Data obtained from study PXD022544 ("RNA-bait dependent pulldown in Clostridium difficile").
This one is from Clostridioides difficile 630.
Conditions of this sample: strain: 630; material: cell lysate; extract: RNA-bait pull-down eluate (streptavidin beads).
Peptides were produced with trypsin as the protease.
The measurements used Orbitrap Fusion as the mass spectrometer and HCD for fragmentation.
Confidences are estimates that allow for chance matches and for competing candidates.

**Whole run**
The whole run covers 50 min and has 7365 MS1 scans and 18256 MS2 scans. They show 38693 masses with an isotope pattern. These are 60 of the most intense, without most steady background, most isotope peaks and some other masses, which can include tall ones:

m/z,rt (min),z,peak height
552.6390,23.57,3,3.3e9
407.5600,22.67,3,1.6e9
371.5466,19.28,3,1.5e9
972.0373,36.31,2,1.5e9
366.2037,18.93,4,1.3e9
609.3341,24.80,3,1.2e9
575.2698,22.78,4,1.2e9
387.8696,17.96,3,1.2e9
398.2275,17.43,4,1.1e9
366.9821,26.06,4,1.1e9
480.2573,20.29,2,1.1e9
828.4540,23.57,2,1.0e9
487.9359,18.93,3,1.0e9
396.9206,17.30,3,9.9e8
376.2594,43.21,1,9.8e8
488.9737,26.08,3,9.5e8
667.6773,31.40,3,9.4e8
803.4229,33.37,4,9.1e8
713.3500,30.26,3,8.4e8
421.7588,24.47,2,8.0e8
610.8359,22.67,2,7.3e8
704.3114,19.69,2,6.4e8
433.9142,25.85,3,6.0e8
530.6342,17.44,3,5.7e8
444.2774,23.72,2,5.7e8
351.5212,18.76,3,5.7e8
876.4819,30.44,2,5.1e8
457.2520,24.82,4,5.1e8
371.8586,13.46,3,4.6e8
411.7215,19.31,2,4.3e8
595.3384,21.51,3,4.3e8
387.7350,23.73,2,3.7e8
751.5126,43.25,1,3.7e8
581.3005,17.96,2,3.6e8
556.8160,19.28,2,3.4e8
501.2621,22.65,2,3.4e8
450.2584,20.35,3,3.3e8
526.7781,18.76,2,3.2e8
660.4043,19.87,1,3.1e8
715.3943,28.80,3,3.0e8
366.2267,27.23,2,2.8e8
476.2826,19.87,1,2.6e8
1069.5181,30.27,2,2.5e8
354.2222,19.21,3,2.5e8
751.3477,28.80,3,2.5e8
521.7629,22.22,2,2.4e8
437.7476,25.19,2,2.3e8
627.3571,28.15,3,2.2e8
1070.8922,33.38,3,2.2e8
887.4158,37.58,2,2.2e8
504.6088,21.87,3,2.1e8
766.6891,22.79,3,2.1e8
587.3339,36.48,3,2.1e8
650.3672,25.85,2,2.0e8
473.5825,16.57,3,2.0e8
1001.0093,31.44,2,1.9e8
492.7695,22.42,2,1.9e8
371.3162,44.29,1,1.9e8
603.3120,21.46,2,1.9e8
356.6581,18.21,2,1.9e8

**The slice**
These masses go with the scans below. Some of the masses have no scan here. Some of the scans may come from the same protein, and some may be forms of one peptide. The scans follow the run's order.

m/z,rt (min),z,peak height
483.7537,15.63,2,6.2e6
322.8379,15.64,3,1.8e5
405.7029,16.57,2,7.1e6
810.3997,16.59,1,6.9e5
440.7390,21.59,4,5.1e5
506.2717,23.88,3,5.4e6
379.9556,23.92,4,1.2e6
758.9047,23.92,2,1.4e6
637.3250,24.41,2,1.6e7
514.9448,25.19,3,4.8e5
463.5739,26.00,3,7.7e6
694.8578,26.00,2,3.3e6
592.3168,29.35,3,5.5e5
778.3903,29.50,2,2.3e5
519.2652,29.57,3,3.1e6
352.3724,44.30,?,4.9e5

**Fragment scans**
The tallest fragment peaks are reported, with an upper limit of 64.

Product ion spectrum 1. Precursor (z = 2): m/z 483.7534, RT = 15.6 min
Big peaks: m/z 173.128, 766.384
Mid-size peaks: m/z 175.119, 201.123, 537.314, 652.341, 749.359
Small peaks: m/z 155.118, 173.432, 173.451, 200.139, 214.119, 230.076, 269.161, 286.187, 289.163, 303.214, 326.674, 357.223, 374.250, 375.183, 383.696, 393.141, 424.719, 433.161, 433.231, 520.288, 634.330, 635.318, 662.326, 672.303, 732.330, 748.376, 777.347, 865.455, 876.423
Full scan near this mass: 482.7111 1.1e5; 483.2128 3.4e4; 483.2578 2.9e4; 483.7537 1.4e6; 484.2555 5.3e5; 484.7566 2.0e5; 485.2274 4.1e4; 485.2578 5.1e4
Assignments: 175.119 y1; 303.214 y2; 374.250 y3; 537.314 y4; 269.161 y4++; 652.341 y5; 326.674 y5++; 766.384 y6; 383.696 y6++; 865.455 y7; 433.231 y7++; 201.123 b2; 286.187 y2-NH3; 357.223 y3-NH3; 520.288 y4-NH3; 634.330 y5-H2O; 635.318 y5-NH3; 748.376 y6-H2O; 749.359 y6-NH3; 375.183 y6-NH3++; 424.719 y7-NH3++; 173.128 a2; 200.139 int AK; 214.119 int VN; 230.076 int ND; 393.141 int NDY
Potential peptides:
#1 TVNDYAKR	very high, 99%

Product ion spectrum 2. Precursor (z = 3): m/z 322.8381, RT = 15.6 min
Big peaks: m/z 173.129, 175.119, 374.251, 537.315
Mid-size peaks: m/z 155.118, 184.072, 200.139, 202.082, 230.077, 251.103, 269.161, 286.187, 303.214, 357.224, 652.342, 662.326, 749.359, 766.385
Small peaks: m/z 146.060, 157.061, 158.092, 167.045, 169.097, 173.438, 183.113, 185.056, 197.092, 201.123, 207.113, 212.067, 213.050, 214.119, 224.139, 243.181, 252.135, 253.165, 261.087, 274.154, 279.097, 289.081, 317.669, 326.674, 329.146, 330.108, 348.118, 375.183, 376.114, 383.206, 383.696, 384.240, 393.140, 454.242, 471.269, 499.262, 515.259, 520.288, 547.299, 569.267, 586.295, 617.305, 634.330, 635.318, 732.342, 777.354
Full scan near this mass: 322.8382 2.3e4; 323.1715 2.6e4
Same neutral mass as scan 1, in a different charge state and at about the same time. Shared peaks include scan 1's y2, y3, y4, y4++, y5, y5++, y6 and y6++.
Assignments: 175.119 y1; 303.214 y2; 374.251 y3; 537.315 y4; 269.161 y4++; 652.342 y5; 326.674 y5++; 766.385 y6; 383.696 y6++; 201.123 b2; 158.092 y1-NH3; 286.187 y2-NH3; 357.224 y3-NH3; 520.288 y4-NH3; 634.330 y5-H2O; 635.318 y5-NH3; 317.669 y5-H2O++; 749.359 y6-NH3; 375.183 y6-NH3++; 183.113 b2-H2O; 173.129 a2; 200.139 int AK; 202.082 int ND-CO; 214.119 int VN; 230.077 int ND; 251.103 int DY-CO; 279.097 int DY; 329.146 int VND; 393.140 int NDY
Potential peptides:
#1 TVNDYAKR	very high, 99%

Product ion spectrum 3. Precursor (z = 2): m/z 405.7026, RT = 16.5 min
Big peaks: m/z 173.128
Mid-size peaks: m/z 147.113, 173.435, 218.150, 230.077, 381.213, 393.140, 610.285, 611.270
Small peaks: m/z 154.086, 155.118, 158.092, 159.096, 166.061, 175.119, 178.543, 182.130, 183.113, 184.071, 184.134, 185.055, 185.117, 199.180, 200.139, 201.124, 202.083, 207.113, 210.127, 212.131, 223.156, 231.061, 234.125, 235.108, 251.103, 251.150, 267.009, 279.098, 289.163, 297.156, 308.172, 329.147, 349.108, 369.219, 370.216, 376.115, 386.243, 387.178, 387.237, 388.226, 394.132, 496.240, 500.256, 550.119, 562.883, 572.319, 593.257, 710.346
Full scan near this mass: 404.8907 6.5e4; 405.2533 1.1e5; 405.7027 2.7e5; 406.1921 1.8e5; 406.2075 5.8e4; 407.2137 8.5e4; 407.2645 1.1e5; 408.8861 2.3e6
Against scan 1, the neutral mass is about 156.10 Da lighter. Shared peaks include scan 1's b2. Shifted by that mass: scan 1's y2 to 147.113 (y1 here), y3 to 218.150 (y2 here), y4 to 381.213 (y3 here), y5 to 496.240 (y4 here), y6 to 610.285 (y5 here).
Assignments: 147.113 y1; 218.150 y2; 381.213 y3; 496.240 y4; 610.285 y5; 201.124 b2; 593.257 b5; 200.139 y2-H2O; 183.113 b2-H2O; 297.156 b3-H2O; 173.128 a2; 202.083 int ND-CO; 207.113 int YA-CO; 230.077 int ND; 235.108 int YA; 251.103 int DY-CO; 279.098 int DY; 329.147 int VND; 393.140 int NDY
Potential peptides:
#1 TVNDYAK	very high, 98%

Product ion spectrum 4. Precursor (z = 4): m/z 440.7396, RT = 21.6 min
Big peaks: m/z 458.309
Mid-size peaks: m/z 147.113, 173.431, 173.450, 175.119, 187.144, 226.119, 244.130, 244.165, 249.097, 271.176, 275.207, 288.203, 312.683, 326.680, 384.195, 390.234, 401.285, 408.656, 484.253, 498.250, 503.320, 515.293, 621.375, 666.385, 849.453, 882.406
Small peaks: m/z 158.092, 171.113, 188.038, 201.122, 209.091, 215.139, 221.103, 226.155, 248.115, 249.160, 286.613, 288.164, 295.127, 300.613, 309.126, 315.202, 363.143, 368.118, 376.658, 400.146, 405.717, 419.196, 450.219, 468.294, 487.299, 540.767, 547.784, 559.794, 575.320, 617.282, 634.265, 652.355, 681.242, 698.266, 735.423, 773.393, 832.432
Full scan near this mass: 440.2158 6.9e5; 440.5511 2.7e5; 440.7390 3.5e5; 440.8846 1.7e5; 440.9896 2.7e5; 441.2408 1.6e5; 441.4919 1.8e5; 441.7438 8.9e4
Assignments: 147.113 y1; 275.207 y2; 390.234 y3; 503.320 y4; 666.385 y5; 515.293 b5; 652.355 b6; 326.680 b6++; 384.195 b7++; 882.406 b8; 498.250 b9++; 547.784 b10++; 487.299 a5; 368.118 int HDD
Potential peptides:
#1 SRTGIHDDIVYIDKK	very high, 99%

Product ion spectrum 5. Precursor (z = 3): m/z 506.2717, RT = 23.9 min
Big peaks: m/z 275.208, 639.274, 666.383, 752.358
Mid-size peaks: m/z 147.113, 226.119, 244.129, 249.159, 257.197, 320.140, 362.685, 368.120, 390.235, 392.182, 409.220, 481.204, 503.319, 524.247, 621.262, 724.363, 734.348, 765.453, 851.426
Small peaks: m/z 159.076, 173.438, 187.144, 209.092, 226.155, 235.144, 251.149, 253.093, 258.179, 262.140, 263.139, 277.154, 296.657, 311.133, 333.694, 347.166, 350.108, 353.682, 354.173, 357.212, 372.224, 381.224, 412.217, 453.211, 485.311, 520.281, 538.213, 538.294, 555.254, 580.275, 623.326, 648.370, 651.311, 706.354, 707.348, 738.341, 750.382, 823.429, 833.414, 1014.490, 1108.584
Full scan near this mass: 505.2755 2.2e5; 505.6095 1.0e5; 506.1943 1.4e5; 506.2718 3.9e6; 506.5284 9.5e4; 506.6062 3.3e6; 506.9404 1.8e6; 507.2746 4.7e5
Against scan 4, the neutral mass is about 243.14 Da lighter. Shared peaks include scan 4's y1, y2, y3, y4 and y5. Moved by the same mass: that scan's b6 to 409.220 (b4 here), b8 to 639.274 (b6 here).
Assignments: 147.113 y1; 275.208 y2; 390.235 y3; 503.319 y4; 666.383 y5; 333.694 y5++; 765.453 y6; 1108.584 y9; 623.326 y10++; 159.076 b2; 409.220 b4; 524.247 b5; 639.274 b6; 320.140 b6++; 752.358 b7; 851.426 b8; 1014.490 b9; 257.197 y2-H2O; 258.179 y2-NH3; 372.224 y3-H2O; 485.311 y4-H2O; 648.370 y5-H2O; 621.262 b6-H2O; 311.133 b6-H2O++; 734.348 b7-H2O; 833.414 b8-H2O; 381.224 a4; 724.363 a7; 823.429 a8; 235.144 int VY-CO; 244.129 int DK; 249.159 int YI-CO; 251.149 int IH; 253.093 int HD; 263.139 int VY; 277.154 int YI; 357.212 int IDK; 368.120 int HDD; 392.182 int YID; 481.204 int IHDD; 520.281 int YIDK
Potential peptides:
#1 TGIHDDIVYIDKK	very high, 99%

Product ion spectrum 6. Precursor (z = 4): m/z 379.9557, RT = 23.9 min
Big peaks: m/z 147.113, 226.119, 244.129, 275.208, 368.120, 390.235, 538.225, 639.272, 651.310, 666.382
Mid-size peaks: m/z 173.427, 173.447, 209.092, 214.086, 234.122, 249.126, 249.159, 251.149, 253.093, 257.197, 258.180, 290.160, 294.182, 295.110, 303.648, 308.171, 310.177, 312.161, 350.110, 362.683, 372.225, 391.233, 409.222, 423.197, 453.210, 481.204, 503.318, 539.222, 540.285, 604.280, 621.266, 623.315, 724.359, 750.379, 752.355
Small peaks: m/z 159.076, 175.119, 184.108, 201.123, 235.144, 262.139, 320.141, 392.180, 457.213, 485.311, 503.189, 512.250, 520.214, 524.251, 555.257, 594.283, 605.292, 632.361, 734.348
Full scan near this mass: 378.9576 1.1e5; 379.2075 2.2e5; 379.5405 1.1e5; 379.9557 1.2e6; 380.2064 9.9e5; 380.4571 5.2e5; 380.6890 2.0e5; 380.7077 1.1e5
The same neutral mass as scan 5, at another charge and at about the same time. Recurring here: scan 5's b6, b6++, b7, y1, y2, y3, y4 and y5.
Assignments: 147.113 y1; 275.208 y2; 390.235 y3; 503.318 y4; 666.382 y5; 159.076 b2; 409.222 b4; 524.251 b5; 639.272 b6; 320.141 b6++; 752.355 b7; 257.197 y2-H2O; 258.180 y2-NH3; 372.225 y3-H2O; 485.311 y4-H2O; 621.266 b6-H2O; 734.348 b7-H2O; 724.359 a7; 308.171 int GIH; 368.120 int HDD; 392.180 int YID; 423.197 int GIHD; 481.204 int IHDD
Potential peptides:
#1 TGIHDDIVYIDKK	very high, 99%

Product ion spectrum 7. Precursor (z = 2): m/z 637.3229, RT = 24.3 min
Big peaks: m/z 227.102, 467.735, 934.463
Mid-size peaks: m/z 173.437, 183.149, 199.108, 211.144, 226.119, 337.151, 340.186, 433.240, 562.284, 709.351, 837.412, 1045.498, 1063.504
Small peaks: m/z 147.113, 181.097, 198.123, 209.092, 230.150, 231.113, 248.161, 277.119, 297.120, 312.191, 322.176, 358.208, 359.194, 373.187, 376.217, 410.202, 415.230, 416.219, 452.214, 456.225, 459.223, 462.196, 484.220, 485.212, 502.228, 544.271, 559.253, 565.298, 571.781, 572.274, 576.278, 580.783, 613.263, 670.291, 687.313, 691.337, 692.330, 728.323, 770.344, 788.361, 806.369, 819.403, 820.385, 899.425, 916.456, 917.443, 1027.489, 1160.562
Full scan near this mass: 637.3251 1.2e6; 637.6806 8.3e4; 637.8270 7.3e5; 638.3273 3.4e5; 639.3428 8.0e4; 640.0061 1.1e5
Assignments: 147.113 y1; 248.161 y2; 376.217 y3; 433.240 y4; 562.284 y5; 709.351 y6; 837.412 y7; 934.463 y8; 467.735 y8++; 1063.504 y9; 1160.562 y10; 580.783 y10++; 211.144 b2; 340.186 b3; 565.298 b5; 230.150 y2-H2O; 358.208 y3-H2O; 359.194 y3-NH3; 415.230 y4-H2O; 544.271 y5-H2O; 691.337 y6-H2O; 692.330 y6-NH3; 819.403 y7-H2O; 820.385 y7-NH3; 410.202 y7-H2O++; 916.456 y8-H2O; 917.443 y8-NH3; 459.223 y8-NH3++; 1045.498 y9-H2O; 571.781 y10-H2O++; 572.274 y10-NH3++; 322.176 b3-H2O; 183.149 a2; 312.191 a3; 198.123 int PQ-CO; 199.108 int PE-CO; 209.092 int PE-H2O; 226.119 int PQ; 227.102 int PE; 277.119 int FE; 373.187 int PQF; 452.214 int PEPQ; 462.196 int QFEG; 502.228 int EPQF; 559.253 int PQFEG; 687.313 int PQFEGQ; 728.323 int PEPQFE
Potential peptides:
#1 LPEPQFEGQTK	very high, 99%

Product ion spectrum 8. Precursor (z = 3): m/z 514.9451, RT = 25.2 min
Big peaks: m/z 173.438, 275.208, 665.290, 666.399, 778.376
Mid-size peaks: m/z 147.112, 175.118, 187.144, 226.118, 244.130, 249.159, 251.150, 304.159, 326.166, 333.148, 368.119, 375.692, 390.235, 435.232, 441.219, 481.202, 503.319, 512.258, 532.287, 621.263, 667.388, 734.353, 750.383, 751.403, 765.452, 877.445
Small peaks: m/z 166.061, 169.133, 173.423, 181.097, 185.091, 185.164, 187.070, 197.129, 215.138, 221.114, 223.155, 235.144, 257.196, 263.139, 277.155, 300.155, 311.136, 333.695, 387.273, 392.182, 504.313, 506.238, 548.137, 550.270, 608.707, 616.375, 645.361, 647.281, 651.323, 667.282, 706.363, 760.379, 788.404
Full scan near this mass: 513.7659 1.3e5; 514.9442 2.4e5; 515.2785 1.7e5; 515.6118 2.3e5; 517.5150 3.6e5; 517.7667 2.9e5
Against scan 6, this peptide measures about 26.02 Da heavier. The peaks in common include scan 6's y1, y2, y3 and y4. Moved by the same mass, divided by the ion's charge: scan 6's b2 to 185.091, b4 to 435.232, b6 to 665.290, b6++ to 333.148, b7 to 778.376.
Assignments: 147.112 y1; 275.208 y2; 390.235 y3; 503.319 y4; 333.695 y5++; 765.452 y6; 185.091 b2; 435.232 b4; 665.290 b6; 333.148 b6++; 778.376 b7; 877.445 b8; 257.196 y2-H2O; 647.281 b6-H2O; 750.383 a7; 368.119 int HDD; 392.182 int YID; 481.202 int IHDD
Potential peptides:
#1 [+26.0157]-TGIHDDIVYIDKK	high, 85%

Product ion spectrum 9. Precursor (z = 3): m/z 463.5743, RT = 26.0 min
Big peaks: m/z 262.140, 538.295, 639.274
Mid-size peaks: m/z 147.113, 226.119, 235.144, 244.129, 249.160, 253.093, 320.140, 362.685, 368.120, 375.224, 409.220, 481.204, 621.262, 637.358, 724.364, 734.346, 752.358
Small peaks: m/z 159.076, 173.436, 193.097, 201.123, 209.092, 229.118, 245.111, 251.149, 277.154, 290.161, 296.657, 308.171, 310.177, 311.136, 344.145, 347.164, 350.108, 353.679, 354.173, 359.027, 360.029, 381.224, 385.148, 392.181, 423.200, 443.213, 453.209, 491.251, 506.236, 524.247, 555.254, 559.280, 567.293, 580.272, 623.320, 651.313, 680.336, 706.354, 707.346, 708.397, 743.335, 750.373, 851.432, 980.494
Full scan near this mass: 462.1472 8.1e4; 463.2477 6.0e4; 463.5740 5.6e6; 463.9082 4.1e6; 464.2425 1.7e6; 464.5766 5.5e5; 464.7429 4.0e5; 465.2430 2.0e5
Compared with scan 5, the neutral mass is about 128.09 Da lighter. The peaks in common include scan 5's b2, b4, b5, b6, b6++, b7, b8 and y1. Shifted by that mass, divided by the ion's charge: that scan's y3 to 262.140 (y2 here), y4 to 375.224 (y3 here), y6 to 637.358 (y5 here), y9 to 980.494 (y8 here), y10++ to 559.280 (y9++ here).
Assignments: 147.113 y1; 262.140 y2; 375.224 y3; 637.358 y5; 980.494 y8; 559.280 y9++; 159.076 b2; 409.220 b4; 524.247 b5; 639.274 b6; 320.140 b6++; 752.358 b7; 851.432 b8; 244.129 y2-H2O; 245.111 y2-NH3; 310.177 y5-H2O++; 506.236 b5-H2O; 621.262 b6-H2O; 311.136 b6-H2O++; 734.346 b7-H2O; 381.224 a4; 724.364 a7; 201.123 int DI-CO; 229.118 int DI; 249.160 int YI-CO; 251.149 int IH; 253.093 int HD; 277.154 int YI; 308.171 int GIH; 344.145 int DDI; 368.120 int HDD; 392.181 int YID; 423.200 int GIHD; 443.213 int DDIV; 481.204 int IHDD; 491.251 int DIVY
Potential peptides:
#1 TGIHDDIVYIDK	very high, 99%

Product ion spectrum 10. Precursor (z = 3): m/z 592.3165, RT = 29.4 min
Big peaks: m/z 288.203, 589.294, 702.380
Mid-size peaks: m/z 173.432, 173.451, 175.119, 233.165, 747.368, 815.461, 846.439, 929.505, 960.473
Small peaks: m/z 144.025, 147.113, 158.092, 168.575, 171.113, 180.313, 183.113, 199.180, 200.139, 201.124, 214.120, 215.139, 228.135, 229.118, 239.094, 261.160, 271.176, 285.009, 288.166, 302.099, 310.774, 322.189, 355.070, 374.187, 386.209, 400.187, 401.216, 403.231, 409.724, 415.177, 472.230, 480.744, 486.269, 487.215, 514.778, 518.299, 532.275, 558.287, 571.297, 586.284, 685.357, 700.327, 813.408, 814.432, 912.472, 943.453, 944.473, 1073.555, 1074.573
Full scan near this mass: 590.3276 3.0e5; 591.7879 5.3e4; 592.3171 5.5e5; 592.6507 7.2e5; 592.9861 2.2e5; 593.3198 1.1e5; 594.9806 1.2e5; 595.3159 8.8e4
Assignments: 175.119 y1; 288.203 y2; 403.231 y3; 532.275 y4; 589.294 y5; 702.380 y6; 815.461 y7; 929.505 y8; 814.432 y14++; 261.160 b2; 518.299 b4; 747.368 b6; 374.187 b6++; 846.439 b7; 960.473 b8; 480.744 b8++; 1073.555 b9; 158.092 y1-NH3; 271.176 y2-NH3; 386.209 y3-NH3; 685.357 y6-NH3; 912.472 y8-NH3; 943.453 b8-NH3; 472.230 b8-NH3++; 233.165 a2; 171.113 int LG; 200.139 int NL-CO; 201.124 int DI-CO; 214.120 int VN; 228.135 int NL; 229.118 int DI; 302.099 int GED; 487.215 int KEND
Potential peptides:
#1 FLKENDVNLLGEDIR	very high, 99%

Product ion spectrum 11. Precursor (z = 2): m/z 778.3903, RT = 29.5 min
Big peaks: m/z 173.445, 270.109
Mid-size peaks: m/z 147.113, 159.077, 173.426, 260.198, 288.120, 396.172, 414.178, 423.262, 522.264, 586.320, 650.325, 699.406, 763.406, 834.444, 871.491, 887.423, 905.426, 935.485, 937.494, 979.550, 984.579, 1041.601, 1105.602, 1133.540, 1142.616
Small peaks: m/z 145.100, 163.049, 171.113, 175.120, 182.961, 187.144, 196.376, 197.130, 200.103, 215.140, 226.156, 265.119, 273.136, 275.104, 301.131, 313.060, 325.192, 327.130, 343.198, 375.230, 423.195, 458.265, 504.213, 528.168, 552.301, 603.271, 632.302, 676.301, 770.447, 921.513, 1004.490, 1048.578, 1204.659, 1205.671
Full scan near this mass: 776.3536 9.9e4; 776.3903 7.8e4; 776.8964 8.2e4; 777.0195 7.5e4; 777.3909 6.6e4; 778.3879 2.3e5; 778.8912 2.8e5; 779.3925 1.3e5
Assignments: 147.113 y1; 260.198 y2; 423.262 y3; 552.301 y4; 979.550 y9; 1142.616 y10; 414.178 b3; 905.426 b8; 1004.490 b9; 1133.540 b10; 396.172 b3-H2O
Potential peptides:
#1 EFHYTGGLVEYIK	very high, 99%

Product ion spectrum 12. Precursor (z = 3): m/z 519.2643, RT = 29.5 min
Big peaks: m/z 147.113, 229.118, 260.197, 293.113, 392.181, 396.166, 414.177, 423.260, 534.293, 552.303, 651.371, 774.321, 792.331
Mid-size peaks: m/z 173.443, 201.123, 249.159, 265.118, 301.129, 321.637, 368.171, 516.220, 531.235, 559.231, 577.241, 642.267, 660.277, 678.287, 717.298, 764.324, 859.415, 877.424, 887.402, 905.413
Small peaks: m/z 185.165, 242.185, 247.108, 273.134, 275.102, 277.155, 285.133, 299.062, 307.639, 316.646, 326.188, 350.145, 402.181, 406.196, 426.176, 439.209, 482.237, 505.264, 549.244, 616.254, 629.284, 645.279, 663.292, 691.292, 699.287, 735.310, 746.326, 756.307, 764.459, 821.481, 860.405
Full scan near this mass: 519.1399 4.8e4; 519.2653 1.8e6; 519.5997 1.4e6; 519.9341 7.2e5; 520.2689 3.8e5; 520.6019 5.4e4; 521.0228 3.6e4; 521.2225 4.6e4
Same neutral mass as scan 11, in a different charge state and at about the same time. Recurring here: scan 11's b3, b8, y1, y2, y3 and y4.
Assignments: 147.113 y1; 260.197 y2; 423.260 y3; 552.303 y4; 651.371 y5; 326.188 y5++; 764.459 y6; 821.481 y7; 414.177 b3; 577.241 b4; 678.287 b5; 735.310 b6; 792.331 b7; 905.413 b8; 242.185 y2-H2O; 534.293 y4-H2O; 396.166 b3-H2O; 559.231 b4-H2O; 660.277 b5-H2O; 717.298 b6-H2O; 774.321 b7-H2O; 887.402 b8-H2O; 549.244 a4; 877.424 a8; 201.123 int VE-CO; 229.118 int VE; 247.108 int YT-H2O; 249.159 int YI-CO; 265.118 int YT; 273.134 int HY-CO; 275.102 int EY-H2O; 277.155 int YI; 285.133 int FH; 293.113 int EY; 301.129 int HY; 392.181 int VEY; 406.196 int EYI; 505.264 int LVEY
Potential peptides:
#1 EFHYTGGLVEYIK	very high, 99%

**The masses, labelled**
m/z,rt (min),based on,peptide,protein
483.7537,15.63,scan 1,TVNDYAKR,gyrB
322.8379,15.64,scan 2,TVNDYAKR,gyrB
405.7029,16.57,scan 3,TVNDYAK,gyrB
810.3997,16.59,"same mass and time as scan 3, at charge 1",TVNDYAK,gyrB
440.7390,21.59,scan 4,SRTGIHDDIVYIDKK,gyrB
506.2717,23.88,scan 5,TGIHDDIVYIDKK,gyrB
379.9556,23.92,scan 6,TGIHDDIVYIDKK,gyrB
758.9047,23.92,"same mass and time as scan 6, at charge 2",TGIHDDIVYIDKK,gyrB
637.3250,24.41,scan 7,LPEPQFEGQTK,gyrB
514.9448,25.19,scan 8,[+26.0157]-TGIHDDIVYIDKK,gyrB
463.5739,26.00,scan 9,TGIHDDIVYIDK,gyrB
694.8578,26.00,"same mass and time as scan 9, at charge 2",TGIHDDIVYIDK,gyrB
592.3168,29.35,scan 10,FLKENDVNLLGEDIR,gyrB
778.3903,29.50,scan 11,EFHYTGGLVEYIK,gyrB
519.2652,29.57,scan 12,EFHYTGGLVEYIK,gyrB
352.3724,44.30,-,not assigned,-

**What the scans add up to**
- Scans 1, 2, 3, 4, 5, 6, 7, 8, 9, 10, 11 and 12: 8 peptides of DNA gyrase subunit B (gyrB, Q18C89). These scans cover residues 215-227, 232-246, 292-299, 302-316 and 327-337 of its 633 residues.